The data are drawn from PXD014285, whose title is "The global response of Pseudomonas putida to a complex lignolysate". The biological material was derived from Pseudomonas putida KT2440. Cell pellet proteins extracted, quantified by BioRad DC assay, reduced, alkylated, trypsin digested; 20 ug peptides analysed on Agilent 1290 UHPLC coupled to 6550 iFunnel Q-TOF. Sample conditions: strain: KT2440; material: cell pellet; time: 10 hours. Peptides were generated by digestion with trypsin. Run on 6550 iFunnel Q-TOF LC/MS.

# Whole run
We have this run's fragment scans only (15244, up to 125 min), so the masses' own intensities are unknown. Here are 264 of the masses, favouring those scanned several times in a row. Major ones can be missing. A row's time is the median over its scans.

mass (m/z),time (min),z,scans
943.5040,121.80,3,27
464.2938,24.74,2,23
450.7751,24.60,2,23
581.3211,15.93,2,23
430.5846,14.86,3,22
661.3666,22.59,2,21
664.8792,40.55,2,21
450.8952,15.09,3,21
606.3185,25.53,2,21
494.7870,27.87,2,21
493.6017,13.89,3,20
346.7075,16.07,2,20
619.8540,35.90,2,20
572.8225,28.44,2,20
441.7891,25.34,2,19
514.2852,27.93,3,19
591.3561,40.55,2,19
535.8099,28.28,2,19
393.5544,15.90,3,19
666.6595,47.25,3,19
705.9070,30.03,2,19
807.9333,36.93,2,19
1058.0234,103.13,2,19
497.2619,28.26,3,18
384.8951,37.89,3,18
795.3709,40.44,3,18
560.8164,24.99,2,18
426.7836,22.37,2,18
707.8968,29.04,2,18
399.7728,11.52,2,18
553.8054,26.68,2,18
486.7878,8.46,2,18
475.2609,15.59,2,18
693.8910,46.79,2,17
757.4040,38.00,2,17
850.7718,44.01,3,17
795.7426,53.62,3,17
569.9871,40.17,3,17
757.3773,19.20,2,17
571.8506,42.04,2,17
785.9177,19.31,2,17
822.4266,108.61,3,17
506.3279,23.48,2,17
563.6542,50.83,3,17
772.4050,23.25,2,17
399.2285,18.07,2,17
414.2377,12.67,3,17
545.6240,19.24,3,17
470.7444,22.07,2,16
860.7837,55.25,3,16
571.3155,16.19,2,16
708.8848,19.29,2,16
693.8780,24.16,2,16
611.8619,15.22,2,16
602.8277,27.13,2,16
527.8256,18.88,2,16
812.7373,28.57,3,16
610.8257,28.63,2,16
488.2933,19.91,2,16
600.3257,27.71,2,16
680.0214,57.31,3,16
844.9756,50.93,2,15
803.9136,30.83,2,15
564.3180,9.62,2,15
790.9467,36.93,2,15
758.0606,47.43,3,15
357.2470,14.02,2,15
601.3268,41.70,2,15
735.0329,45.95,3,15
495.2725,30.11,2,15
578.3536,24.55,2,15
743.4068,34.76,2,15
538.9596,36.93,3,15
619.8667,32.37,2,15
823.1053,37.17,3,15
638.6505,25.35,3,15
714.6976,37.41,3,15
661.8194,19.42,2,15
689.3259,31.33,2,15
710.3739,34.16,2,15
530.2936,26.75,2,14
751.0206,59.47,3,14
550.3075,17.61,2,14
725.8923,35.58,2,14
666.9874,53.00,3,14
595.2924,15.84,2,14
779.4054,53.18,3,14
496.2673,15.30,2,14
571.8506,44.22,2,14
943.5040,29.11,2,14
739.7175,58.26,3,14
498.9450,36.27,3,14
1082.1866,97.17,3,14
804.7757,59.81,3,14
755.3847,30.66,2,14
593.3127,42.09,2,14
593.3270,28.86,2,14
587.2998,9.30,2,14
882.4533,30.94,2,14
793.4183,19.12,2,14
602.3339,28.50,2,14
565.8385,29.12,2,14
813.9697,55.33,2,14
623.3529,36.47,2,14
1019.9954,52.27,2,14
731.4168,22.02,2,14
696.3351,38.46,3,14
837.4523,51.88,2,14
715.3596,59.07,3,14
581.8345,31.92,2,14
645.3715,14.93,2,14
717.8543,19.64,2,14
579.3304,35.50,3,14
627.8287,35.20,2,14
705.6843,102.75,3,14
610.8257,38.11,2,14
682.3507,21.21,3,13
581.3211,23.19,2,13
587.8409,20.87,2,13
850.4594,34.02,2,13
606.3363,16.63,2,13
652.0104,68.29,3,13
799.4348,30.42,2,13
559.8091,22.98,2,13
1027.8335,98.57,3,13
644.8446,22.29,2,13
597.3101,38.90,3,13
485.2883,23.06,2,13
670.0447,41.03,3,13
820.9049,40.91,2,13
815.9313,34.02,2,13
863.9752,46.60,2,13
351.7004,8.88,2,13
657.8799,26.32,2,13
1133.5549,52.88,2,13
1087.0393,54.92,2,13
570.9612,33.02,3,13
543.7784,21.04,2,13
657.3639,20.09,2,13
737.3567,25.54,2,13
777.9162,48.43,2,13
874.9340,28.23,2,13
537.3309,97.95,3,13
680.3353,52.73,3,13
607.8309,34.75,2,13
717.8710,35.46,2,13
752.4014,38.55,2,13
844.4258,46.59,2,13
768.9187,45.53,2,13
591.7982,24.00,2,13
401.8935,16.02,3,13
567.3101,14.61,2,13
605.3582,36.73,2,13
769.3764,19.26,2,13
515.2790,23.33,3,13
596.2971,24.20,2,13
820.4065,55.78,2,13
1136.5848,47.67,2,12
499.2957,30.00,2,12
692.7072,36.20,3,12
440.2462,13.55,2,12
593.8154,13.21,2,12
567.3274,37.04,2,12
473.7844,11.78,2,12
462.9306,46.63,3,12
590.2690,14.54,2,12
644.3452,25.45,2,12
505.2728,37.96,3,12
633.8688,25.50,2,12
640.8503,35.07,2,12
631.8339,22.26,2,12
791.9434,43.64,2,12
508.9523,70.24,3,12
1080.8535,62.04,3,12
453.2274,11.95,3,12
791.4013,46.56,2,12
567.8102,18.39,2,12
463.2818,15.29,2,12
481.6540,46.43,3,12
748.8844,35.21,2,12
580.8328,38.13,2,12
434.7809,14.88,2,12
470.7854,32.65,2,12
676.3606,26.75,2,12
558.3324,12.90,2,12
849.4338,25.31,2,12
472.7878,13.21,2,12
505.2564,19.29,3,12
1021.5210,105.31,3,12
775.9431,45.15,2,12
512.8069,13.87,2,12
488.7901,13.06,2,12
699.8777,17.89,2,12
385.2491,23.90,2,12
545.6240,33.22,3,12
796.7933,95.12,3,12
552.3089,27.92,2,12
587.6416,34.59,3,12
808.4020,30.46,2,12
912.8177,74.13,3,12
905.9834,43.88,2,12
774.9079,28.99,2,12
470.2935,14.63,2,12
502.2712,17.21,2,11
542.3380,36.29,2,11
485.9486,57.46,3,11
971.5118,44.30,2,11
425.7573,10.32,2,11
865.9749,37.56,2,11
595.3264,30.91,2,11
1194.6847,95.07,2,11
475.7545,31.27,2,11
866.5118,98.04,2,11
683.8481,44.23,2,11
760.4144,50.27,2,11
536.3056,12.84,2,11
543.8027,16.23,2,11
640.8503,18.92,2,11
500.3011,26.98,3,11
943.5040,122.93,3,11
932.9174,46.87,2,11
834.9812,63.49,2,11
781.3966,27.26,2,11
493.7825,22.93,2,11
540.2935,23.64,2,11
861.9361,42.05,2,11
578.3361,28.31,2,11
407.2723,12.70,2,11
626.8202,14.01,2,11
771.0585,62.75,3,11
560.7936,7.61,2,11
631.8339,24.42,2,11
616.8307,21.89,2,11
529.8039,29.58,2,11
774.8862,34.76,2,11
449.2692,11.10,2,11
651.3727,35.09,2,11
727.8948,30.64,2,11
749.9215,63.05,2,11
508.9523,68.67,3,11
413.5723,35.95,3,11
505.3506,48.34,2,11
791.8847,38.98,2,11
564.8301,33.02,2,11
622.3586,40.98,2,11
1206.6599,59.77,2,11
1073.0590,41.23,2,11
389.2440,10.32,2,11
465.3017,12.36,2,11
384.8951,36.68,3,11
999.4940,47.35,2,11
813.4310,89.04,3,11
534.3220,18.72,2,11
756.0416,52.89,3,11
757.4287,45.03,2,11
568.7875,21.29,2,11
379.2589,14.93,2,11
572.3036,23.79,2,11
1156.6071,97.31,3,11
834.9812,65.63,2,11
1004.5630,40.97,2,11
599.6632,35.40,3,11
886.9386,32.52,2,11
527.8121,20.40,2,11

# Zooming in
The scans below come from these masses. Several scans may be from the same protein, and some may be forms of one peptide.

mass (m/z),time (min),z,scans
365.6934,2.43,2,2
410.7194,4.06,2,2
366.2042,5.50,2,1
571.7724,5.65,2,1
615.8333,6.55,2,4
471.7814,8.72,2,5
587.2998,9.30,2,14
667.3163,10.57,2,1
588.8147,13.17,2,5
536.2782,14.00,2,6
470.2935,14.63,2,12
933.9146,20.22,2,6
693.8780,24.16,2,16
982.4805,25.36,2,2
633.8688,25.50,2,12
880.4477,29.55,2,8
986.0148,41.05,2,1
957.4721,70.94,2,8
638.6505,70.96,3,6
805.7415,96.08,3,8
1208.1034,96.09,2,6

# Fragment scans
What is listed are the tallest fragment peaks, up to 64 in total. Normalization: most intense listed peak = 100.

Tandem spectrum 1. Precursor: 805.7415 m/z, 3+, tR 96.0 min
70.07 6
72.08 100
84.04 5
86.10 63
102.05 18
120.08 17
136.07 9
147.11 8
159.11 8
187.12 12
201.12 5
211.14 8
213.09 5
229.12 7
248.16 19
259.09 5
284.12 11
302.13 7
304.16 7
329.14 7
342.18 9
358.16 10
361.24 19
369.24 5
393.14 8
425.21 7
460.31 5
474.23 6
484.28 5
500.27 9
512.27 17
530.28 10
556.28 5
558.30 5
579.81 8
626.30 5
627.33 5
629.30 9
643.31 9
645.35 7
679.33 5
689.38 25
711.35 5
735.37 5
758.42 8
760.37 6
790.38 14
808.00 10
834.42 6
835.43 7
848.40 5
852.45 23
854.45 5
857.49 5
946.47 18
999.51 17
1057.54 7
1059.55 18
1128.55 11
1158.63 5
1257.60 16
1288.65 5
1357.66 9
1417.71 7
Best candidate: VSDPIMFGVIVEEFYNDVLTK
Est. probability: 0.99
Source protein: Isocitrate dehydrogenase [NADP] (idh, Q88FS1)
Identified fragments:
70.07 6 imm P
72.08 100 imm V
84.04 5 imm E-H2O
86.10 63 imm L/I
102.05 18 imm E
120.08 17 imm F
136.07 9 imm Y
147.11 8 y1
159.11 8 a2
187.12 12 none
201.12 5 int VE-CO
211.14 8 int PI
213.09 5 int DP
229.12 7 int VE
248.16 19 y2
259.09 5 int EE
284.12 11 b3-H2O
302.13 7 b3
304.16 7 int FGV
329.14 7 int NDV
342.18 9 none
358.16 10 int VEE
361.24 19 y3
369.24 5 none
393.14 8 int YND
425.21 7 none
460.31 5 y4
474.23 6 none
484.28 5 a5
500.27 9 y8(2+)
512.27 17 b5
530.28 10 none
556.28 5 y9-NH3(2+)
558.30 5 none
579.81 8 none
626.30 5 none
627.33 5 none
629.30 9 y10(2+)
643.31 9 b6
645.35 7 none
679.33 5 none
689.38 25 y6
711.35 5 none
735.37 5 y12(2+)
758.42 8 none
760.37 6 none
790.38 14 b7
808.00 10 none
834.42 6 y7-H2O
835.43 7 y7-NH3
848.40 5 none
852.45 23 y7
854.45 5 none
857.49 5 none
946.47 18 b9
999.51 17 y8
1057.54 7 y18(2+)
1059.55 18 b10
1128.55 11 y9
1158.63 5 b11
1257.60 16 y10
1288.65 5 none
1357.66 9 none
1417.71 7 none

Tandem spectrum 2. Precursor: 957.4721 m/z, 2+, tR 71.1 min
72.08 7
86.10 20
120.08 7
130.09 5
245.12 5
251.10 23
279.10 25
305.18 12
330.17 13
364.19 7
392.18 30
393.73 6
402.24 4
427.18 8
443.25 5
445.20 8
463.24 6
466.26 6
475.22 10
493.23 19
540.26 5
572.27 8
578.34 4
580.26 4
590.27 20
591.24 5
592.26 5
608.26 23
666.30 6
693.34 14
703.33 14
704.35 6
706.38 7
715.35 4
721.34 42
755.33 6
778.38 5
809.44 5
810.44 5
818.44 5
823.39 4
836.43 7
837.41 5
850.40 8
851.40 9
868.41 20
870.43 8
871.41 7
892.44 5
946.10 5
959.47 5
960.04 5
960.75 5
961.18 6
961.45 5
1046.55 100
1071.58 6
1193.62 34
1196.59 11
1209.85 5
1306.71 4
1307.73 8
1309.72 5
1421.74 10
Best candidate: DYLTDLFPIMELGTSAK
Est. probability: 0.99
Source protein: Isocitrate dehydrogenase [NADP] (idh, Q88FS1)
Identified fragments:
72.08 7 none
86.10 20 imm L/I
120.08 7 imm F
130.09 5 y1-NH3
245.12 5 none
251.10 23 a2
279.10 25 b2
305.18 12 y3
330.17 13 int LTD
364.19 7 a3
392.18 30 b3
393.73 6 none
402.24 4 none
427.18 8 none
443.25 5 int LTDL
445.20 8 none
463.24 6 y5
466.26 6 none
475.22 10 b4-H2O
493.23 19 b4
540.26 5 none
572.27 8 none
578.34 4 none
580.26 4 a5
590.27 20 none
591.24 5 none
592.26 5 none
608.26 23 b5
666.30 6 none
693.34 14 a6
703.33 14 b6-H2O
704.35 6 none
706.38 7 none
715.35 4 none
721.34 42 b6
755.33 6 none
778.38 5 none
809.44 5 y15-H2O(2+)
810.44 5 none
818.44 5 y15(2+)
823.39 4 none
836.43 7 y8
837.41 5 none
850.40 8 b7-H2O
851.40 9 none
868.41 20 b7
870.43 8 none
871.41 7 none
892.44 5 none
946.10 5 none
959.47 5 none
960.04 5 none
960.75 5 none
961.18 6 none
961.45 5 none
1046.55 100 y10
1071.58 6 none
1193.62 34 y11
1196.59 11 none
1209.85 5 none
1306.71 4 y12
1307.73 8 none
1309.72 5 none
1421.74 10 y13

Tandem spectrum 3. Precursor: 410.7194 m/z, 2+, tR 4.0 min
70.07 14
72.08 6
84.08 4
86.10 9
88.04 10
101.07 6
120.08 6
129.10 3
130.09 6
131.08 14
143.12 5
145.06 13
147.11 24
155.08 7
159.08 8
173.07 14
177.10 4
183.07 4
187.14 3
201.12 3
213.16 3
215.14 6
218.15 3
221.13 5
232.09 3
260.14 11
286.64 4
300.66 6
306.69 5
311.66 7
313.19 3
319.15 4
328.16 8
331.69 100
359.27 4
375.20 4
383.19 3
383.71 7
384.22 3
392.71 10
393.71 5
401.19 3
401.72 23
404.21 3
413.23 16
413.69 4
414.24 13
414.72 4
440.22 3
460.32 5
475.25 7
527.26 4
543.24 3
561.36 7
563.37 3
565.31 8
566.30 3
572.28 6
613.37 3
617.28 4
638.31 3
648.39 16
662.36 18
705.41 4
Best candidate: DGSTTVLK
Est. probability: 0.99
Source protein: Isocitrate dehydrogenase [NADP] (idh, Q88FS1)
Identified fragments:
70.07 14 none
72.08 6 imm V
84.08 4 imm K-NH3
86.10 9 imm L/I
88.04 10 a1
101.07 6 none
120.08 6 none
129.10 3 y1-H2O
130.09 6 y1-NH3
131.08 14 none
143.12 5 none
145.06 13 a2
147.11 24 y1
155.08 7 none
159.08 8 none
173.07 14 none
177.10 4 none
183.07 4 none
187.14 3 none
201.12 3 none
213.16 3 none
215.14 6 none
218.15 3 none
221.13 5 none
232.09 3 a3
260.14 11 none
286.64 4 none
300.66 6 none
306.69 5 none
311.66 7 none
313.19 3 none
319.15 4 none
328.16 8 none
331.69 100 none
359.27 4 y3
375.20 4 none
383.19 3 none
383.71 7 none
384.22 3 none
392.71 10 none
393.71 5 none
401.19 3 none
401.72 23 precursor-H2O(2+)
404.21 3 none
413.23 16 none
413.69 4 none
414.24 13 none
414.72 4 none
440.22 3 none
460.32 5 y4
475.25 7 none
527.26 4 none
543.24 3 b6-H2O
561.36 7 y5
563.37 3 none
565.31 8 none
566.30 3 none
572.28 6 none
613.37 3 none
617.28 4 none
638.31 3 none
648.39 16 y6
662.36 18 none
705.41 4 y7

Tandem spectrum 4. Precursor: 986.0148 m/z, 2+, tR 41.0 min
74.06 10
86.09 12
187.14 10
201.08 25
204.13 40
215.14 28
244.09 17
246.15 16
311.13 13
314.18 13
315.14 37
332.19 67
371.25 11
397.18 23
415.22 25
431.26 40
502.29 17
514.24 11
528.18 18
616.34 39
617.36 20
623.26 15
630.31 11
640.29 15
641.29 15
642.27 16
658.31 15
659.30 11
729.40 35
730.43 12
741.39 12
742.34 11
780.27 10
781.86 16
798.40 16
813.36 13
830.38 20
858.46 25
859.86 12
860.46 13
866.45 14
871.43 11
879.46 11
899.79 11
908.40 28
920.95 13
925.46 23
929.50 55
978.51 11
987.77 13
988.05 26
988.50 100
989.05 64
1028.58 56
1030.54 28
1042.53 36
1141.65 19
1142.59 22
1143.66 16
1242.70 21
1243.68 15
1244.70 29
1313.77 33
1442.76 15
Best candidate: TLAENEATIVAELNAVQGK
Est. probability: 0.75
Alternative assignments: ALTENEATIVAELNAVQGK (0.25)
Different peptides fit this precursor.
Source protein: Isocitrate dehydrogenase [NADP] (idh, Q88FS1), if the peptide is right
Identified fragments under the best match:
74.06 10 a1
86.09 12 imm L/I
187.14 10 a2
201.08 25 int AE
204.13 40 y2
215.14 28 b2
244.09 17 int EN
246.15 16 none
311.13 13 none
314.18 13 none
315.14 37 none
332.19 67 y3
371.25 11 none
397.18 23 none
415.22 25 b4
431.26 40 y4
502.29 17 y5
514.24 11 none
528.18 18 none
616.34 39 y6
617.36 20 none
623.26 15 none
630.31 11 a6
640.29 15 b6-H2O
641.29 15 b6-NH3
642.27 16 none
658.31 15 b6
659.30 11 none
729.40 35 none
730.43 12 none
741.39 12 none
742.34 11 none
780.27 10 none
781.86 16 none
798.40 16 none
813.36 13 b8-NH3
830.38 20 b8
858.46 25 y8
859.86 12 none
860.46 13 none
866.45 14 none
871.43 11 none
879.46 11 none
899.79 11 none
908.40 28 none
920.95 13 none
925.46 23 b9-H2O
929.50 55 y9
978.51 11 none
987.77 13 none
988.05 26 none
988.50 100 none
989.05 64 none
1028.58 56 y10
1030.54 28 none
1042.53 36 b10
1141.65 19 y11
1142.59 22 none
1143.66 16 none
1242.70 21 y12
1243.68 15 none
1244.70 29 none
1313.77 33 none
1442.76 15 y14

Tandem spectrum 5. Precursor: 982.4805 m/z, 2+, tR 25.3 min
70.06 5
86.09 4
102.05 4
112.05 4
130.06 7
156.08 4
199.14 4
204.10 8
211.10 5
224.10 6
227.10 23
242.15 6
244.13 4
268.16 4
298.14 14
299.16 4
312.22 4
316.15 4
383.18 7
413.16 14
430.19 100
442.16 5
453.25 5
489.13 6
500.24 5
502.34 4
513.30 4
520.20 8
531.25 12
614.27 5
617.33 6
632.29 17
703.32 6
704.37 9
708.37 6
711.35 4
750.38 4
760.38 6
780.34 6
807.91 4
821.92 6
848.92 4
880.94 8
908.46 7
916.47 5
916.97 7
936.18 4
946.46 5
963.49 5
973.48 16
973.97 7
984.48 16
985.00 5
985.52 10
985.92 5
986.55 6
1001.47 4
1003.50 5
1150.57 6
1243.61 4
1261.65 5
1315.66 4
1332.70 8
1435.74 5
Best candidate: QVGDHLAELGQLATTPEAN
Est. probability: 0.90
Source protein: Isocitrate dehydrogenase [NADP] (idh, Q88FS1)
Identified fragments:
70.06 5 imm P
86.09 4 imm L/I
102.05 4 none
112.05 4 none
130.06 7 none
156.08 4 none
199.14 4 none
204.10 8 y2
211.10 5 b2-NH3
224.10 6 none
227.10 23 int PE
242.15 6 none
244.13 4 none
268.16 4 none
298.14 14 int PEA
299.16 4 none
312.22 4 none
316.15 4 none
383.18 7 none
413.16 14 y4-NH3
430.19 100 y4
442.16 5 none
453.25 5 none
489.13 6 none
500.24 5 none
502.34 4 none
513.30 4 none
520.20 8 b5-NH3
531.25 12 y5
614.27 5 y6-H2O
617.33 6 none
632.29 17 y6
703.32 6 y7
704.37 9 none
708.37 6 b14-H2O(2+)
711.35 4 none
750.38 4 none
760.38 6 none
780.34 6 none
807.91 4 b16-NH3(2+)
821.92 6 none
848.92 4 none
880.94 8 b17(2+)
908.46 7 none
916.47 5 b18(2+)
916.97 7 b18(2+) iso1
936.18 4 none
946.46 5 b9-NH3
963.49 5 b9
973.48 16 precursor-H2O(2+)
973.97 7 precursor-NH3(2+)
984.48 16 y10-NH3
985.00 5 none
985.52 10 none
985.92 5 none
986.55 6 none
1001.47 4 none
1003.50 5 b10-NH3
1150.57 6 none
1243.61 4 y12
1261.65 5 b12
1315.66 4 b13-NH3
1332.70 8 b13
1435.74 5 none

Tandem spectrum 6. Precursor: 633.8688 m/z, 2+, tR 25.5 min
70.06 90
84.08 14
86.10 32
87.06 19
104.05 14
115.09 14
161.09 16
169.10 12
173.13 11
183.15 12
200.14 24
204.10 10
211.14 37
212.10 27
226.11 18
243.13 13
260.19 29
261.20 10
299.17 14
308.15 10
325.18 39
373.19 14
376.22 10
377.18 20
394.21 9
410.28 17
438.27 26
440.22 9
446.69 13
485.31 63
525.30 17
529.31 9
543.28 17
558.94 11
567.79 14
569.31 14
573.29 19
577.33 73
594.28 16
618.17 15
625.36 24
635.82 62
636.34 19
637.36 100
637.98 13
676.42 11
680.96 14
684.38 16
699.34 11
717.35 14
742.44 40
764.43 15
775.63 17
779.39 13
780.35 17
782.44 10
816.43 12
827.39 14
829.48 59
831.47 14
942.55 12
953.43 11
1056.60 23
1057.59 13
Best candidate: LPNISASVPQLK
Est. probability: 0.99
Source protein: Isocitrate dehydrogenase [NADP] (idh, Q88FS1)
Identified fragments:
70.06 90 imm P
84.08 14 none
86.10 32 imm L/I
87.06 19 imm N
104.05 14 none
115.09 14 none
161.09 16 none
169.10 12 none
173.13 11 none
183.15 12 a2
200.14 24 none
204.10 10 none
211.14 37 b2
212.10 27 int PN
226.11 18 none
243.13 13 none
260.19 29 y2
261.20 10 none
299.17 14 none
308.15 10 none
325.18 39 b3
373.19 14 none
376.22 10 none
377.18 20 none
394.21 9 none
410.28 17 a4
438.27 26 b4
440.22 9 none
446.69 13 none
485.31 63 y4
525.30 17 b5
529.31 9 none
543.28 17 none
558.94 11 none
567.79 14 none
569.31 14 none
573.29 19 none
577.33 73 y11(2+)
594.28 16 none
618.17 15 none
625.36 24 precursor-NH3(2+)
635.82 62 none
636.34 19 none
637.36 100 none
637.98 13 none
676.42 11 none
680.96 14 none
684.38 16 none
699.34 11 none
717.35 14 none
742.44 40 y7
764.43 15 b8-H2O
775.63 17 none
779.39 13 none
780.35 17 none
782.44 10 b8
816.43 12 none
827.39 14 none
829.48 59 y8
831.47 14 none
942.55 12 y9
953.43 11 none
1056.60 23 y10
1057.59 13 none

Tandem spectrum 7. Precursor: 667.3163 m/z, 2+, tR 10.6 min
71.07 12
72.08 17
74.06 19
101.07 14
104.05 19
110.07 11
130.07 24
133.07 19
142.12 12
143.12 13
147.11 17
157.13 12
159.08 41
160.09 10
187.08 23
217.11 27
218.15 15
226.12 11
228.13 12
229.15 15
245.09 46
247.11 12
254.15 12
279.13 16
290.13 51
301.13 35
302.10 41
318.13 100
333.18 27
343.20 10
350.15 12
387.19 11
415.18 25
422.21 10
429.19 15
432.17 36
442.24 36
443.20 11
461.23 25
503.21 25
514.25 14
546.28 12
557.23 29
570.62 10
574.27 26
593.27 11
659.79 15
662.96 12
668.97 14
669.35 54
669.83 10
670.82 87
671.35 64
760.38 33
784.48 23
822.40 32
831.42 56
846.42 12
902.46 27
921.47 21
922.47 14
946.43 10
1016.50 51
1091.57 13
Best candidate: MWNAAGELQDAK
Est. probability: 0.90
Source protein: Isocitrate dehydrogenase [NADP] (idh, Q88FS1)
Identified fragments:
71.07 12 none
72.08 17 none
74.06 19 none
101.07 14 imm Q
104.05 19 imm M
110.07 11 none
130.07 24 none
133.07 19 none
142.12 12 none
143.12 13 none
147.11 17 y1
157.13 12 none
159.08 41 none
160.09 10 none
187.08 23 none
217.11 27 none
218.15 15 y2
226.12 11 none
228.13 12 none
229.15 15 none
245.09 46 none
247.11 12 none
254.15 12 none
279.13 16 none
290.13 51 a2
301.13 35 none
302.10 41 none
318.13 100 b2
333.18 27 y3
343.20 10 none
350.15 12 none
387.19 11 none
415.18 25 none
422.21 10 none
429.19 15 none
432.17 36 b3
442.24 36 none
443.20 11 none
461.23 25 y4
503.21 25 b4
514.25 14 none
546.28 12 none
557.23 29 none
570.62 10 none
574.27 26 none
593.27 11 none
659.79 15 none
662.96 12 none
668.97 14 none
669.35 54 none
669.83 10 none
670.82 87 none
671.35 64 none
760.38 33 y7
784.48 23 none
822.40 32 none
831.42 56 y8
846.42 12 none
902.46 27 y9
921.47 21 none
922.47 14 none
946.43 10 none
1016.50 51 y10
1091.57 13 none

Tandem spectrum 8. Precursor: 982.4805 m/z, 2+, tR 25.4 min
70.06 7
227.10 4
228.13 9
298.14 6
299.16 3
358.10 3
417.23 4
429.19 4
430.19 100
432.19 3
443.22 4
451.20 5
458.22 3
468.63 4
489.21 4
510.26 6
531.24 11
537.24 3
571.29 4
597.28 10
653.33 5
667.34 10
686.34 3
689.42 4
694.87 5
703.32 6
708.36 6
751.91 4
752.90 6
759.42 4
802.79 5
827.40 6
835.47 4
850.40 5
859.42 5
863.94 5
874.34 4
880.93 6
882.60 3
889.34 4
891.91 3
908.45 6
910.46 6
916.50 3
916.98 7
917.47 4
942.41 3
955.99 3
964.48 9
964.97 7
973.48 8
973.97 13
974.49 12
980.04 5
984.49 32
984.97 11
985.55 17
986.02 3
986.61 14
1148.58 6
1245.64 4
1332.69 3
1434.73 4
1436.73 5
The same precursor as scan 5 and at about the same time. The peaks in common include scan 5's b13, b17(2+), y4, y5 and y7.
Best candidate: QVGDHLAELGQLATTPEAN
Est. probability: 0.80
Alternative assignments: other (0.20)
Source protein: Isocitrate dehydrogenase [NADP] (idh, Q88FS1), if the peptide is right
Identified fragments:
70.06 7 imm P
227.10 4 none
228.13 9 none
298.14 6 int PEA
299.16 3 none
358.10 3 none
417.23 4 none
429.19 4 int TTPE
430.19 100 y4
432.19 3 none
443.22 4 none
451.20 5 none
458.22 3 none
468.63 4 none
489.21 4 none
510.26 6 none
531.24 11 y5
537.24 3 b5
571.29 4 none
597.28 10 none
653.33 5 none
667.34 10 none
686.34 3 none
689.42 4 none
694.87 5 none
703.32 6 y7
708.36 6 b14-H2O(2+)
751.91 4 none
752.90 6 none
759.42 4 none
802.79 5 none
827.40 6 none
835.47 4 none
850.40 5 b8
859.42 5 none
863.94 5 none
874.34 4 none
880.93 6 b17(2+)
882.60 3 none
889.34 4 none
891.91 3 none
908.45 6 none
910.46 6 none
916.50 3 none
916.98 7 none
917.47 4 none
942.41 3 none
955.99 3 none
964.48 9 none
964.97 7 none
973.48 8 precursor-H2O(2+)
973.97 13 precursor-NH3(2+)
974.49 12 none
980.04 5 none
984.49 32 none
984.97 11 none
985.55 17 none
986.02 3 none
986.61 14 none
1148.58 6 none
1245.64 4 none
1332.69 3 b13
1434.73 4 none
1436.73 5 none

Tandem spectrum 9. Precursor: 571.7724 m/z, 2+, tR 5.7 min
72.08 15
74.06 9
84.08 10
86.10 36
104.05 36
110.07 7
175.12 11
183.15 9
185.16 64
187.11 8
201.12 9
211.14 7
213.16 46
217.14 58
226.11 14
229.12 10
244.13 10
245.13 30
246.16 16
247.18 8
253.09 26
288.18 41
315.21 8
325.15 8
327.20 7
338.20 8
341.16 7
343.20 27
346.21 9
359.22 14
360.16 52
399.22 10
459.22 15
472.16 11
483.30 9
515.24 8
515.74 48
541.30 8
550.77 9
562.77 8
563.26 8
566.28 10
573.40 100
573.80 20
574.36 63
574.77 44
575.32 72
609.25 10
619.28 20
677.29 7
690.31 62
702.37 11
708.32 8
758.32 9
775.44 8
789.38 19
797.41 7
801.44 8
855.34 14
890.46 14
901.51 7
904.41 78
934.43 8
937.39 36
Best candidate: DHDTTGLDIR
Est. probability: 0.45
Alternative assignments: other (0.55)
Source protein: Isocitrate dehydrogenase [NADP] (idh, Q88FS1), if the peptide is right
Identified fragments:
72.08 15 none
74.06 9 none
84.08 10 none
86.10 36 imm L/I
104.05 36 none
110.07 7 imm H
175.12 11 y1
183.15 9 none
185.16 64 none
187.11 8 none
201.12 9 none
211.14 7 none
213.16 46 none
217.14 58 none
226.11 14 none
229.12 10 none
244.13 10 none
245.13 30 none
246.16 16 none
247.18 8 none
253.09 26 b2
288.18 41 none
315.21 8 none
325.15 8 none
327.20 7 none
338.20 8 none
341.16 7 none
343.20 27 none
346.21 9 none
359.22 14 none
360.16 52 none
399.22 10 none
459.22 15 none
472.16 11 none
483.30 9 none
515.24 8 none
515.74 48 none
541.30 8 none
550.77 9 none
562.77 8 precursor-H2O(2+)
563.26 8 precursor-NH3(2+)
566.28 10 none
573.40 100 none
573.80 20 none
574.36 63 none
574.77 44 none
575.32 72 none
609.25 10 none
619.28 20 none
677.29 7 none
690.31 62 none
702.37 11 none
708.32 8 none
758.32 9 none
775.44 8 y7
789.38 19 none
797.41 7 none
801.44 8 none
855.34 14 b8
890.46 14 y8
901.51 7 none
904.41 78 none
934.43 8 none
937.39 36 none

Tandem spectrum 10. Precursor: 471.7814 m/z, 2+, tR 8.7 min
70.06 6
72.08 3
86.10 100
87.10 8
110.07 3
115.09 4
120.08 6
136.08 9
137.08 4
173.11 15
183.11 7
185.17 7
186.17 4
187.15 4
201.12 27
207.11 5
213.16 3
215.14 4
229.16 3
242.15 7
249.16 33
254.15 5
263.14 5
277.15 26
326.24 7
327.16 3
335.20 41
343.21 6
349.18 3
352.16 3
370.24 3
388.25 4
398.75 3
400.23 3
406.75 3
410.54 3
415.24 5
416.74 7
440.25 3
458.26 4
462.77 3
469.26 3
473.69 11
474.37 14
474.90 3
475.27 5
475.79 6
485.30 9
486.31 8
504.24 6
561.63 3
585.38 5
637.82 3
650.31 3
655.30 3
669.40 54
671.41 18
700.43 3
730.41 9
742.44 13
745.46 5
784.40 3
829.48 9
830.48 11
Compared with scan 6, the neutral mass is about 324.17 Da lighter. Shared peaks include scan 6's y4, y7 and y8. Shifted by that mass, divided by the ion's charge: that scan's b5 to 201.12 (b2 here), b8 to 458.26 (b5 here), y11(2+) to 415.24 (y8(2+) here).
Best candidate: ISASVPQLK
Est. probability: 0.98
Source protein: Isocitrate dehydrogenase [NADP] (idh, Q88FS1)
Identified fragments:
70.06 6 imm P
72.08 3 imm V
86.10 100 imm L/I
87.10 8 imm L/I iso1
110.07 3 none
115.09 4 none
120.08 6 none
136.08 9 none
137.08 4 none
173.11 15 none
183.11 7 b2-H2O
185.17 7 none
186.17 4 none
187.15 4 none
201.12 27 b2
207.11 5 none
213.16 3 none
215.14 4 none
229.16 3 none
242.15 7 none
249.16 33 none
254.15 5 b3-H2O
263.14 5 none
277.15 26 none
326.24 7 none
327.16 3 none
335.20 41 none
343.21 6 none
349.18 3 none
352.16 3 none
370.24 3 y3-H2O
388.25 4 y3
398.75 3 none
400.23 3 none
406.75 3 none
410.54 3 none
415.24 5 y8(2+)
416.74 7 none
440.25 3 b5-H2O
458.26 4 b5
462.77 3 none
469.26 3 none
473.69 11 none
474.37 14 none
474.90 3 none
475.27 5 none
475.79 6 none
485.30 9 y4
486.31 8 none
504.24 6 none
561.63 3 none
585.38 5 none
637.82 3 none
650.31 3 none
655.30 3 none
669.40 54 none
671.41 18 y6
700.43 3 none
730.41 9 none
742.44 13 y7
745.46 5 none
784.40 3 none
829.48 9 y8
830.48 11 none

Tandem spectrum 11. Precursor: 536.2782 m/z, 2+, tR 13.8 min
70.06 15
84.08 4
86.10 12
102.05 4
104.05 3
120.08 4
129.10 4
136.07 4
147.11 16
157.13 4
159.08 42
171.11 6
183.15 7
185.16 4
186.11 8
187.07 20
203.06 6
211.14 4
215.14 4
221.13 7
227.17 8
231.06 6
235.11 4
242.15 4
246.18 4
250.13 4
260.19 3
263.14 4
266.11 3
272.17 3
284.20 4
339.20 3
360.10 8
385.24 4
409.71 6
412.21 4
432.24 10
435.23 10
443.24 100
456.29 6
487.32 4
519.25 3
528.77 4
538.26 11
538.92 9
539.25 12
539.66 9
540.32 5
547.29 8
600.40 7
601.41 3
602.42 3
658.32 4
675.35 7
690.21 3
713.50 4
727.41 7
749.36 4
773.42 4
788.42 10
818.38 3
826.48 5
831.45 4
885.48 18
Best candidate: DAPIQDWVK
Est. probability: 0.90
Source protein: Isocitrate dehydrogenase [NADP] (idh, Q88FS1)
Identified fragments:
70.06 15 imm P
84.08 4 none
86.10 12 imm L/I
102.05 4 none
104.05 3 none
120.08 4 none
129.10 4 y1-H2O
136.07 4 none
147.11 16 y1
157.13 4 none
159.08 42 none
171.11 6 none
183.15 7 none
185.16 4 none
186.11 8 none
187.07 20 b2
203.06 6 none
211.14 4 int PI
215.14 4 none
221.13 7 none
227.17 8 none
231.06 6 none
235.11 4 none
242.15 4 int IQ
246.18 4 y2
250.13 4 none
260.19 3 none
263.14 4 none
266.11 3 b3-H2O
272.17 3 none
284.20 4 none
339.20 3 none
360.10 8 none
385.24 4 none
409.71 6 none
412.21 4 none
432.24 10 none
435.23 10 none
443.24 100 y7(2+)
456.29 6 none
487.32 4 none
519.25 3 none
528.77 4 none
538.26 11 none
538.92 9 none
539.25 12 none
539.66 9 none
540.32 5 none
547.29 8 y4
600.40 7 none
601.41 3 none
602.42 3 none
658.32 4 y5-NH3
675.35 7 y5
690.21 3 none
713.50 4 none
727.41 7 none
749.36 4 none
773.42 4 none
788.42 10 y6
818.38 3 none
826.48 5 none
831.45 4 none
885.48 18 y7

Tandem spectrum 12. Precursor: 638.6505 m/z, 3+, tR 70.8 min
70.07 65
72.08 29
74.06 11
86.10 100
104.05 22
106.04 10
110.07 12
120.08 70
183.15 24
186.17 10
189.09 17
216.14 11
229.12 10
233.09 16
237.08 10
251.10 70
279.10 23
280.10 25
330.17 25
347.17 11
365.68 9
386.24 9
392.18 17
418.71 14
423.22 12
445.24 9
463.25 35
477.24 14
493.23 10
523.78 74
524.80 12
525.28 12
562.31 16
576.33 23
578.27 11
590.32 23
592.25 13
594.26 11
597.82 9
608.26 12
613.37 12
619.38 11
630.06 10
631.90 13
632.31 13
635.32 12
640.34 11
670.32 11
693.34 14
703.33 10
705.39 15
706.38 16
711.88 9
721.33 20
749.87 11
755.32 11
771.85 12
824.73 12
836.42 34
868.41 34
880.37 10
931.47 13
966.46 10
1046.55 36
The same neutral mass as scan 2, in a different charge state and at about the same time. The peaks in common include that scan's b3, b4, b5, b6, b7, y5, y8 and y10.
Best candidate: DYLTDLFPIMELGTSAK
Est. probability: 0.99
Source protein: Isocitrate dehydrogenase [NADP] (idh, Q88FS1)
Identified fragments:
70.07 65 imm P
72.08 29 none
74.06 11 y1(2+)
86.10 100 imm L/I
104.05 22 imm M
106.04 10 none
110.07 12 none
120.08 70 imm F
183.15 24 none
186.17 10 none
189.09 17 int TS
216.14 11 none
229.12 10 none
233.09 16 none
237.08 10 none
251.10 70 a2
279.10 23 b2
280.10 25 none
330.17 25 int LTD
347.17 11 none
365.68 9 none
386.24 9 none
392.18 17 b3
418.71 14 y8(2+)
423.22 12 none
445.24 9 y5-H2O
463.25 35 y5
477.24 14 int TDLF
493.23 10 b4
523.78 74 y10(2+)
524.80 12 none
525.28 12 none
562.31 16 none
576.33 23 y6
578.27 11 none
590.32 23 none
592.25 13 none
594.26 11 none
597.82 9 none
608.26 12 b5
613.37 12 none
619.38 11 none
630.06 10 none
631.90 13 none
632.31 13 none
635.32 12 none
640.34 11 none
670.32 11 none
693.34 14 none
703.33 10 b6-H2O
705.39 15 y7
706.38 16 none
711.88 9 none
721.33 20 b6
749.87 11 none
755.32 11 none
771.85 12 none
824.73 12 none
836.42 34 y8
868.41 34 b7
880.37 10 none
931.47 13 none
966.46 10 none
1046.55 36 y10

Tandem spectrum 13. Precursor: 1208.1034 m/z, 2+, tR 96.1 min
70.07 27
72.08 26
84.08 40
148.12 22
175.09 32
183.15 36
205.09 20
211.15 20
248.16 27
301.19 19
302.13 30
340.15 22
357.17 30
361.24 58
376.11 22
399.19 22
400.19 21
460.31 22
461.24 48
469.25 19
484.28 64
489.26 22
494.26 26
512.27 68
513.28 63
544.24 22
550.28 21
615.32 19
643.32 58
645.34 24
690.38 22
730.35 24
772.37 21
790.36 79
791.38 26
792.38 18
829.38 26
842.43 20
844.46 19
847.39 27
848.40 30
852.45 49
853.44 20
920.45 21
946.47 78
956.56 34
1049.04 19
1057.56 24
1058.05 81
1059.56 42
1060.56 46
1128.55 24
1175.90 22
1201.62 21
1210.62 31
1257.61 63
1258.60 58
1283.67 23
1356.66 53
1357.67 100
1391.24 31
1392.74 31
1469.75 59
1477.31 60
The same neutral mass as scan 1, at another charge and at about the same time. The peaks in common include scan 1's b10, y2, y3, y4, y7, y9, y10 and y18(2+).
Best candidate: VSDPIMFGVIVEEFYNDVLTK
Est. probability: 0.99
Source protein: Isocitrate dehydrogenase [NADP] (idh, Q88FS1)
Identified fragments:
70.07 27 imm P
72.08 26 imm V
84.08 40 none
148.12 22 none
175.09 32 none
183.15 36 none
205.09 20 none
211.15 20 none
248.16 27 y2
301.19 19 none
302.13 30 b3
340.15 22 none
357.17 30 none
361.24 58 y3
376.11 22 none
399.19 22 b4
400.19 21 none
460.31 22 y4
461.24 48 none
469.25 19 none
484.28 64 a5
489.26 22 int PIMF
494.26 26 b5-H2O
512.27 68 b5
513.28 63 none
544.24 22 none
550.28 21 none
615.32 19 a6
643.32 58 b6
645.34 24 int PIMFGV
690.38 22 none
730.35 24 none
772.37 21 b7-H2O
790.36 79 none
791.38 26 none
792.38 18 none
829.38 26 b8-H2O
842.43 20 none
844.46 19 none
847.39 27 b8
848.40 30 none
852.45 49 y7
853.44 20 none
920.45 21 none
946.47 78 b9
956.56 34 none
1049.04 19 y18-NH3(2+)
1057.56 24 y18(2+)
1058.05 81 none
1059.56 42 b10
1060.56 46 b10 iso1
1128.55 24 y9
1175.90 22 none
1201.62 21 none
1210.62 31 none
1257.61 63 y10
1258.60 58 none
1283.67 23 none
1356.66 53 y11
1357.67 100 none
1391.24 31 none
1392.74 31 none
1469.75 59 y12
1477.31 60 none

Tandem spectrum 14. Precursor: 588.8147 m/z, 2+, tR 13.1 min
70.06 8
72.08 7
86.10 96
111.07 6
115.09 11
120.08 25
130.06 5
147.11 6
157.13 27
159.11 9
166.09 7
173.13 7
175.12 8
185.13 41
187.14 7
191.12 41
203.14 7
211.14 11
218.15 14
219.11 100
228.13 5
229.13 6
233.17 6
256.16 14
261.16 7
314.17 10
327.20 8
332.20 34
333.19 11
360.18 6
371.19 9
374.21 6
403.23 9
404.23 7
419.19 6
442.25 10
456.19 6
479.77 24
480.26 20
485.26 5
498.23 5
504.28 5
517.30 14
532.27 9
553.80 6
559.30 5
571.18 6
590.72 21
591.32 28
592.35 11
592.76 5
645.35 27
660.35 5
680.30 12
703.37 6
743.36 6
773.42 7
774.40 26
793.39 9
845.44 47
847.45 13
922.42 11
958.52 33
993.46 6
Best candidate: AFIAEQIADAK
Est. probability: 0.99
Source protein: Isocitrate dehydrogenase [NADP] (idh, Q88FS1)
Identified fragments:
70.06 8 none
72.08 7 none
86.10 96 imm L/I
111.07 6 none
115.09 11 none
120.08 25 imm F
130.06 5 none
147.11 6 y1
157.13 27 none
159.11 9 none
166.09 7 none
173.13 7 none
175.12 8 none
185.13 41 none
187.14 7 none
191.12 41 a2
203.14 7 none
211.14 11 none
218.15 14 y2
219.11 100 b2
228.13 5 none
229.13 6 none
233.17 6 int FI-CO
256.16 14 none
261.16 7 int FI
314.17 10 int IAE
327.20 8 none
332.20 34 b3
333.19 11 none
360.18 6 none
371.19 9 int EQI
374.21 6 none
403.23 9 b4
404.23 7 none
419.19 6 none
442.25 10 none
456.19 6 none
479.77 24 y9(2+)
480.26 20 none
485.26 5 none
498.23 5 none
504.28 5 a5
517.30 14 y5
532.27 9 b5
553.80 6 none
559.30 5 none
571.18 6 none
590.72 21 none
591.32 28 none
592.35 11 none
592.76 5 none
645.35 27 y6
660.35 5 b6
680.30 12 none
703.37 6 none
743.36 6 none
773.42 7 b7
774.40 26 y7
793.39 9 none
845.44 47 y8
847.45 13 none
922.42 11 none
958.52 33 y9
993.46 6 none

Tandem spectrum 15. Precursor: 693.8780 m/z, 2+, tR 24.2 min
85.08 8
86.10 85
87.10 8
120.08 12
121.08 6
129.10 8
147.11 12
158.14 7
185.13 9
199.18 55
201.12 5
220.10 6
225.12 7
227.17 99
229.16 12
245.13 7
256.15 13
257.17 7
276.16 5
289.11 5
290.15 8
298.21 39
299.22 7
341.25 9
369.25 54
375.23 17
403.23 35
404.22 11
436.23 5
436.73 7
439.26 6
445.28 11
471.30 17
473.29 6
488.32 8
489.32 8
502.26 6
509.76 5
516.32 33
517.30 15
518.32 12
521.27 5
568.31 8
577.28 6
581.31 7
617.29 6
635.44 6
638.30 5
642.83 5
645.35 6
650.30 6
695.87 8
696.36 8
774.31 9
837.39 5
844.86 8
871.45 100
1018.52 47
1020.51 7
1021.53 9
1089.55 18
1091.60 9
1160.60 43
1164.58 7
Best candidate: ILAAFPEQLGAEK
Est. probability: 0.99
Source protein: Isocitrate dehydrogenase [NADP] (idh, Q88FS1)
Identified fragments:
85.08 8 none
86.10 85 imm L/I
87.10 8 imm L/I iso1
120.08 12 imm F
121.08 6 none
129.10 8 y1-H2O
147.11 12 y1
158.14 7 none
185.13 9 int LA
199.18 55 a2
201.12 5 none
220.10 6 none
225.12 7 none
227.17 99 b2
229.16 12 none
245.13 7 int FP
256.15 13 none
257.17 7 none
276.16 5 y2
289.11 5 none
290.15 8 int AAF
298.21 39 b3
299.22 7 none
341.25 9 a4
369.25 54 b4
375.23 17 none
403.23 35 none
404.22 11 none
436.23 5 y8(2+)
436.73 7 none
439.26 6 none
445.28 11 none
471.30 17 none
473.29 6 none
488.32 8 a5
489.32 8 none
502.26 6 none
509.76 5 y9(2+)
516.32 33 b5
517.30 15 y5
518.32 12 none
521.27 5 none
568.31 8 none
577.28 6 none
581.31 7 none
617.29 6 none
635.44 6 none
638.30 5 none
642.83 5 none
645.35 6 y6
650.30 6 none
695.87 8 none
696.36 8 none
774.31 9 none
837.39 5 none
844.86 8 none
871.45 100 y8
1018.52 47 y9
1020.51 7 none
1021.53 9 none
1089.55 18 y10
1091.60 9 none
1160.60 43 y11
1164.58 7 none

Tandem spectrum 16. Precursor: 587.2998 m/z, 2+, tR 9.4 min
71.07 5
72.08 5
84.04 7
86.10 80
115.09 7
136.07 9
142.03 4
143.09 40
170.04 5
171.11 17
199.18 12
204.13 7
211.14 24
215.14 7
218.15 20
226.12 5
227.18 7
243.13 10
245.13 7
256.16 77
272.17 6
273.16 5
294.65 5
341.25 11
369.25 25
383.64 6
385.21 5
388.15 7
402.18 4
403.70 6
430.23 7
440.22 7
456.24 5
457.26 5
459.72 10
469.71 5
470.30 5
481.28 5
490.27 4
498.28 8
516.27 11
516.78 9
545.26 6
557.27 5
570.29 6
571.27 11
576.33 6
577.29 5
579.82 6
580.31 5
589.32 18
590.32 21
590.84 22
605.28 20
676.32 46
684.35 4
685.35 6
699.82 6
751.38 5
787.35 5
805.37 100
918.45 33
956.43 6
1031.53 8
Best candidate: AALIEADDSLR
Est. probability: 0.90
Source protein: Isocitrate dehydrogenase [NADP] (idh, Q88FS1)
Identified fragments:
71.07 5 none
72.08 5 none
84.04 7 imm E-H2O
86.10 80 imm L/I
115.09 7 a2
136.07 9 none
142.03 4 none
143.09 40 none
170.04 5 none
171.11 17 none
199.18 12 int LI-CO
204.13 7 none
211.14 24 none
215.14 7 int IE-CO
218.15 20 none
226.12 5 none
227.18 7 int LI
243.13 10 int IE
245.13 7 none
256.16 77 b3
272.17 6 none
273.16 5 none
294.65 5 none
341.25 11 a4
369.25 25 b4
383.64 6 none
385.21 5 none
388.15 7 none
402.18 4 none
403.70 6 none
430.23 7 none
440.22 7 none
456.24 5 none
457.26 5 none
459.72 10 y8(2+)
469.71 5 none
470.30 5 none
481.28 5 none
490.27 4 y4
498.28 8 b5
516.27 11 y9(2+)
516.78 9 none
545.26 6 none
557.27 5 none
570.29 6 none
571.27 11 none
576.33 6 none
577.29 5 none
579.82 6 none
580.31 5 none
589.32 18 none
590.32 21 none
590.84 22 none
605.28 20 y5
676.32 46 y6
684.35 4 b7
685.35 6 none
699.82 6 none
751.38 5 none
787.35 5 y7-H2O
805.37 100 y7
918.45 33 y8
956.43 6 none
1031.53 8 y9

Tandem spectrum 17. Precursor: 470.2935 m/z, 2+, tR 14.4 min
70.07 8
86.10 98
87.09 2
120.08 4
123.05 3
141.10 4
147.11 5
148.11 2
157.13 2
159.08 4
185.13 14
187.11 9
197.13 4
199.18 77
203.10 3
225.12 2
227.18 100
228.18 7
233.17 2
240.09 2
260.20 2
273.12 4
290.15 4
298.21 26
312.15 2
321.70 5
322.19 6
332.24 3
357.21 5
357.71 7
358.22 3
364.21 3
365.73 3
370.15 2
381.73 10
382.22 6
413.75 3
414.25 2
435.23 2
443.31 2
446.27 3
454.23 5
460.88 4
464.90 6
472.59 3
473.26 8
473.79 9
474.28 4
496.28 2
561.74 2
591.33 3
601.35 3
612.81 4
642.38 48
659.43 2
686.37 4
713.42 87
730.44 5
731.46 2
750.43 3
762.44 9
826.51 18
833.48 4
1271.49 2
Best candidate: ILAPVDAIK
Est. probability: 0.95
Source protein: Isocitrate dehydrogenase [NADP] (idh, Q88FS1)
Identified fragments:
70.07 8 imm P
86.10 98 imm L/I
87.09 2 none
120.08 4 none
123.05 3 none
141.10 4 none
147.11 5 y1
148.11 2 none
157.13 2 int LA-CO
159.08 4 none
185.13 14 int LA
187.11 9 none
197.13 4 int PV
199.18 77 a2
203.10 3 none
225.12 2 none
227.18 100 b2
228.18 7 none
233.17 2 none
240.09 2 none
260.20 2 y2
273.12 4 none
290.15 4 none
298.21 26 b3
312.15 2 none
321.70 5 y6(2+)
322.19 6 none
332.24 3 none
357.21 5 y7(2+)
357.71 7 none
358.22 3 none
364.21 3 none
365.73 3 none
370.15 2 none
381.73 10 none
382.22 6 none
413.75 3 y8(2+)
414.25 2 none
435.23 2 none
443.31 2 none
446.27 3 y4
454.23 5 none
460.88 4 none
464.90 6 none
472.59 3 none
473.26 8 none
473.79 9 none
474.28 4 none
496.28 2 int PVDAI
561.74 2 none
591.33 3 none
601.35 3 none
612.81 4 none
642.38 48 y6
659.43 2 none
686.37 4 none
713.42 87 y7
730.44 5 none
731.46 2 none
750.43 3 none
762.44 9 none
826.51 18 y8
833.48 4 none
1271.49 2 none

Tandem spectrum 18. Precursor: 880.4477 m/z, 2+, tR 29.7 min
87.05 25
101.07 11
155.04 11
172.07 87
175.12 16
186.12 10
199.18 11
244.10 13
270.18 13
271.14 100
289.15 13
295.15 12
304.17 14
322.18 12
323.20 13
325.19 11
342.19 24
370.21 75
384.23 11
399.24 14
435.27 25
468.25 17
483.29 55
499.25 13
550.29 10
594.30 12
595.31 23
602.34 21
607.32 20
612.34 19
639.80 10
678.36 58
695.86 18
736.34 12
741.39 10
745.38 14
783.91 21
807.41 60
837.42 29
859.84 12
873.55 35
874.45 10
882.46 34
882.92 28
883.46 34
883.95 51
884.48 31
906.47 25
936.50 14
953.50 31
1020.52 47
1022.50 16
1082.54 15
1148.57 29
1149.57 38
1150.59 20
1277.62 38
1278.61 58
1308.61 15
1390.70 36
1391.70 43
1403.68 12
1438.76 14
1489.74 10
Best candidate: GNVVLEQNVEAGDIFR
Est. probability: 0.99
Source protein: Isocitrate dehydrogenase [NADP] (idh, Q88FS1)
Identified fragments:
87.05 25 imm N
101.07 11 imm Q
155.04 11 none
172.07 87 b2
175.12 16 y1
186.12 10 none
199.18 11 none
244.10 13 none
270.18 13 none
271.14 100 b3
289.15 13 none
295.15 12 none
304.17 14 none
322.18 12 none
323.20 13 none
325.19 11 none
342.19 24 none
370.21 75 b4
384.23 11 none
399.24 14 none
435.27 25 y3
468.25 17 none
483.29 55 b5
499.25 13 none
550.29 10 y4
594.30 12 none
595.31 23 b6-NH3
602.34 21 none
607.32 20 y5
612.34 19 b6
639.80 10 none
678.36 58 y6
695.86 18 y12(2+)
736.34 12 none
741.39 10 none
745.38 14 y13(2+)
783.91 21 none
807.41 60 y7
837.42 29 b8-NH3
859.84 12 none
873.55 35 none
874.45 10 none
882.46 34 none
882.92 28 none
883.46 34 none
883.95 51 none
884.48 31 none
906.47 25 y8
936.50 14 none
953.50 31 b9
1020.52 47 y9
1022.50 16 none
1082.54 15 b10
1148.57 29 y10
1149.57 38 y10 iso1
1150.59 20 none
1277.62 38 y11
1278.61 58 y11 iso1
1308.61 15 b13-NH3
1390.70 36 y12
1391.70 43 y12 iso1
1403.68 12 none
1438.76 14 none
1489.74 10 y13

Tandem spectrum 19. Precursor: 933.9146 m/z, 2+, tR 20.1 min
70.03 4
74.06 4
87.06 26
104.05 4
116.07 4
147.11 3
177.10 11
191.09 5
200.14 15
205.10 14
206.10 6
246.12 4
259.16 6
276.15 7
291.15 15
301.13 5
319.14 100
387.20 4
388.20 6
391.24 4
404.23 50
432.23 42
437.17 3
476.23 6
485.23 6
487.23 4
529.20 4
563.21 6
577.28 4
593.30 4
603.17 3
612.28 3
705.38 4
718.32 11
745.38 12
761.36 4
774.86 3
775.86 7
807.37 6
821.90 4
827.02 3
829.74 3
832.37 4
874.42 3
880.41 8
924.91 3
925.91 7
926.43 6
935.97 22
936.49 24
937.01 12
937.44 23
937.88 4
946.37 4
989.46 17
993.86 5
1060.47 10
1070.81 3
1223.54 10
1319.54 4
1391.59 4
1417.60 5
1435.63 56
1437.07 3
Best candidate: GFNIPDYADEPATAEEK
Est. probability: 0.99
Source protein: Isocitrate dehydrogenase [NADP] (idh, Q88FS1)
Identified fragments:
70.03 4 none
74.06 4 imm T
87.06 26 imm N
104.05 4 none
116.07 4 none
147.11 3 y1
177.10 11 a2
191.09 5 none
200.14 15 none
205.10 14 b2
206.10 6 none
246.12 4 none
259.16 6 none
276.15 7 y2
291.15 15 a3
301.13 5 b3-H2O
319.14 100 b3
387.20 4 none
388.20 6 none
391.24 4 none
404.23 50 none
432.23 42 b4
437.17 3 none
476.23 6 y4
485.23 6 none
487.23 4 none
529.20 4 none
563.21 6 none
577.28 4 y5
593.30 4 none
603.17 3 none
612.28 3 y11(2+)
705.38 4 none
718.32 11 y13(2+)
745.38 12 y7
761.36 4 none
774.86 3 y14(2+)
775.86 7 none
807.37 6 b7
821.90 4 none
827.02 3 none
829.74 3 none
832.37 4 none
874.42 3 y8
880.41 8 none
924.91 3 precursor-H2O(2+)
925.91 7 none
926.43 6 none
935.97 22 none
936.49 24 none
937.01 12 none
937.44 23 none
937.88 4 none
946.37 4 none
989.46 17 y9
993.86 5 none
1060.47 10 y10
1070.81 3 none
1223.54 10 y11
1319.54 4 none
1391.59 4 b13
1417.60 5 y13-H2O
1435.63 56 y13
1437.07 3 none

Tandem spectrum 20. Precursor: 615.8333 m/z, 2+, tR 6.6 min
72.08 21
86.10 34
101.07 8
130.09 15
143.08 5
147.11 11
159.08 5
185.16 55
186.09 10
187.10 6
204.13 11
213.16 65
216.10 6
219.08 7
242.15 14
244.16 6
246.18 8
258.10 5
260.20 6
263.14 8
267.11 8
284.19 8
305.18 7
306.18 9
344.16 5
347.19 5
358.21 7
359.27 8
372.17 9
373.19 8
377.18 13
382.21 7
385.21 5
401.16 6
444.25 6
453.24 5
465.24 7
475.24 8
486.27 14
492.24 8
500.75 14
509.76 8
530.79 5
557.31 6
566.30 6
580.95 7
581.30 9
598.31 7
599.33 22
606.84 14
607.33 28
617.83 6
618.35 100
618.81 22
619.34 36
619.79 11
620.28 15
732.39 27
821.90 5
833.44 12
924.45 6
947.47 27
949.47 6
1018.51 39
Best candidate: VLANTLDQATGK
Est. probability: 0.99
Source protein: Isocitrate dehydrogenase [NADP] (idh, Q88FS1)
Identified fragments:
72.08 21 imm V
86.10 34 imm L/I
101.07 8 imm Q
130.09 15 none
143.08 5 none
147.11 11 y1
159.08 5 none
185.16 55 a2
186.09 10 int AN
187.10 6 y2-NH3
204.13 11 y2
213.16 65 b2
216.10 6 int NT
219.08 7 none
242.15 14 none
244.16 6 none
246.18 8 none
258.10 5 none
260.20 6 none
263.14 8 none
267.11 8 none
284.19 8 b3
305.18 7 y3
306.18 9 none
344.16 5 none
347.19 5 none
358.21 7 y4-H2O
359.27 8 none
372.17 9 none
373.19 8 none
377.18 13 none
382.21 7 none
385.21 5 none
401.16 6 none
444.25 6 none
453.24 5 none
465.24 7 y9-H2O(2+)
475.24 8 none
486.27 14 y5-H2O
492.24 8 none
500.75 14 y10-H2O(2+)
509.76 8 y10(2+)
530.79 5 none
557.31 6 y11-H2O(2+)
566.30 6 y11(2+)
580.95 7 none
581.30 9 none
598.31 7 none
599.33 22 none
606.84 14 precursor-H2O(2+)
607.33 28 precursor-NH3(2+)
617.83 6 none
618.35 100 none
618.81 22 none
619.34 36 none
619.79 11 none
620.28 15 none
732.39 27 y7
821.90 5 none
833.44 12 y8
924.45 6 none
947.47 27 y9
949.47 6 none
1018.51 39 y10

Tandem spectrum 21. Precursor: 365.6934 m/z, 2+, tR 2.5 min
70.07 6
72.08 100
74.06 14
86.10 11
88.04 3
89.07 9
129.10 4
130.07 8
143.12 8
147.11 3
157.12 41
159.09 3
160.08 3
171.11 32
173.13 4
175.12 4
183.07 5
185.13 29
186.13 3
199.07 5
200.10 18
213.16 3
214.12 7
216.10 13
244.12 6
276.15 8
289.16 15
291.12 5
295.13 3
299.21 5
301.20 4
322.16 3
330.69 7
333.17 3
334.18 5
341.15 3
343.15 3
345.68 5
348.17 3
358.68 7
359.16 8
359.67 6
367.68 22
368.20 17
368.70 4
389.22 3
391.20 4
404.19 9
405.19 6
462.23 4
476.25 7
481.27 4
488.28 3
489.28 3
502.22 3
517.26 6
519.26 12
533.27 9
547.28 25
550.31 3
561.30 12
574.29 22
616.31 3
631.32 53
Best candidate: VGGIDNR
Est. probability: 0.99
Source protein: Isocitrate dehydrogenase [NADP] (idh, Q88FS1)
Identified fragments:
70.07 6 none
72.08 100 imm V
74.06 14 none
86.10 11 imm L/I
88.04 3 imm D
89.07 9 none
129.10 4 a2
130.07 8 none
143.12 8 none
147.11 3 none
157.12 41 none
159.09 3 none
160.08 3 none
171.11 32 none
173.13 4 none
175.12 4 y1
183.07 5 none
185.13 29 none
186.13 3 none
199.07 5 none
200.10 18 none
213.16 3 none
214.12 7 b3
216.10 13 none
244.12 6 none
276.15 8 none
289.16 15 y2
291.12 5 none
295.13 3 none
299.21 5 none
301.20 4 none
322.16 3 none
330.69 7 none
333.17 3 none
334.18 5 none
341.15 3 none
343.15 3 none
345.68 5 none
348.17 3 none
358.68 7 none
359.16 8 none
359.67 6 none
367.68 22 none
368.20 17 none
368.70 4 none
389.22 3 none
391.20 4 none
404.19 9 y3
405.19 6 none
462.23 4 none
476.25 7 none
481.27 4 none
488.28 3 none
489.28 3 none
502.22 3 none
517.26 6 y4
519.26 12 none
533.27 9 none
547.28 25 none
550.31 3 none
561.30 12 none
574.29 22 y5
616.31 3 none
631.32 53 y6

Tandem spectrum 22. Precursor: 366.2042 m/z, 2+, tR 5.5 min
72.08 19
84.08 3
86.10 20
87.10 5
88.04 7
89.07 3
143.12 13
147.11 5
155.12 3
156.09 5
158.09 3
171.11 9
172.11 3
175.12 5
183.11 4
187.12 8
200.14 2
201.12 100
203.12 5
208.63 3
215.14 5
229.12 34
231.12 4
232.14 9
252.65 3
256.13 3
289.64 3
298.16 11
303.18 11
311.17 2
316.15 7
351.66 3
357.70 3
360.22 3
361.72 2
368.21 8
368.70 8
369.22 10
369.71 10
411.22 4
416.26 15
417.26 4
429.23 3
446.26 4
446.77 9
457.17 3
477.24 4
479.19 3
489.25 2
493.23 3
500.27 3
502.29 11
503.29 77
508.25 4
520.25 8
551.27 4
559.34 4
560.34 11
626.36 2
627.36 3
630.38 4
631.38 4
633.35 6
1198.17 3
Best candidate: DISLAGR
Est. probability: 0.95
Source protein: Isocitrate dehydrogenase [NADP] (idh, Q88FS1)
Identified fragments:
72.08 19 none
84.08 3 none
86.10 20 imm L/I
87.10 5 none
88.04 7 a1
89.07 3 none
143.12 13 none
147.11 5 none
155.12 3 none
156.09 5 none
158.09 3 y1-NH3
171.11 9 none
172.11 3 none
175.12 5 y1
183.11 4 none
187.12 8 none
200.14 2 none
201.12 100 a2
203.12 5 none
208.63 3 y4(2+)
215.14 5 none
229.12 34 b2
231.12 4 none
232.14 9 y2
252.65 3 none
256.13 3 none
289.64 3 none
298.16 11 none
303.18 11 y3
311.17 2 none
316.15 7 b3
351.66 3 none
357.70 3 precursor-NH3(2+)
360.22 3 none
361.72 2 none
368.21 8 none
368.70 8 none
369.22 10 none
369.71 10 none
411.22 4 b4-H2O
416.26 15 y4
417.26 4 none
429.23 3 b4
446.26 4 none
446.77 9 none
457.17 3 none
477.24 4 none
479.19 3 none
489.25 2 none
493.23 3 none
500.27 3 b5
502.29 11 none
503.29 77 y5
508.25 4 none
520.25 8 none
551.27 4 none
559.34 4 none
560.34 11 none
626.36 2 none
627.36 3 none
630.38 4 none
631.38 4 none
633.35 6 none
1198.17 3 none

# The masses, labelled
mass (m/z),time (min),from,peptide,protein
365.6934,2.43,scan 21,VGGIDNR,idh
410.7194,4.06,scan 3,DGSTTVLK,idh
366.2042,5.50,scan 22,DISLAGR,idh
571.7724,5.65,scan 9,DHDTTGLDIR (only a guess),"idh, if the peptide is right"
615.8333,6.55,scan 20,VLANTLDQATGK,idh
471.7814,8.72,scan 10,ISASVPQLK,idh
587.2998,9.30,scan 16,AALIEADDSLR,idh
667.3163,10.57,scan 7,MWNAAGELQDAK,idh
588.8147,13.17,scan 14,AFIAEQIADAK,idh
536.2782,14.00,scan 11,DAPIQDWVK,idh
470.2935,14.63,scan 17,ILAPVDAIK,idh
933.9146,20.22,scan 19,GFNIPDYADEPATAEEK,idh
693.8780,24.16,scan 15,ILAAFPEQLGAEK,idh
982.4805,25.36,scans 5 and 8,QVGDHLAELGQLATTPEAN,idh
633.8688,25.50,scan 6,LPNISASVPQLK,idh
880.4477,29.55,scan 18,GNVVLEQNVEAGDIFR,idh
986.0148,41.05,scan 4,TLAENEATIVAELNAVQGK (uncertain),"idh, if the peptide is right"
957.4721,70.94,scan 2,DYLTDLFPIMELGTSAK,idh
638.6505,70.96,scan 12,DYLTDLFPIMELGTSAK,idh
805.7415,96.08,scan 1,VSDPIMFGVIVEEFYNDVLTK,idh
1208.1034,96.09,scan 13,VSDPIMFGVIVEEFYNDVLTK,idh

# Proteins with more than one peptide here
- Scans 1, 2, 3, 5, 6, 7, 10, 11, 12, 13, 14, 15, 16, 17, 18, 19, 20, 21 and 22: 17 peptides of Isocitrate dehydrogenase [NADP] (idh, Q88FS1). These scans cover residues 42-80, 84-95, 105-121, 188-198, 205-212, 235-245, 262-282, 364-375, 443-458, 464-472, 519-527, 549-565, 629-640 and 652-658 of its 741 residues. Scans 4, 8 and 9 may belong here too.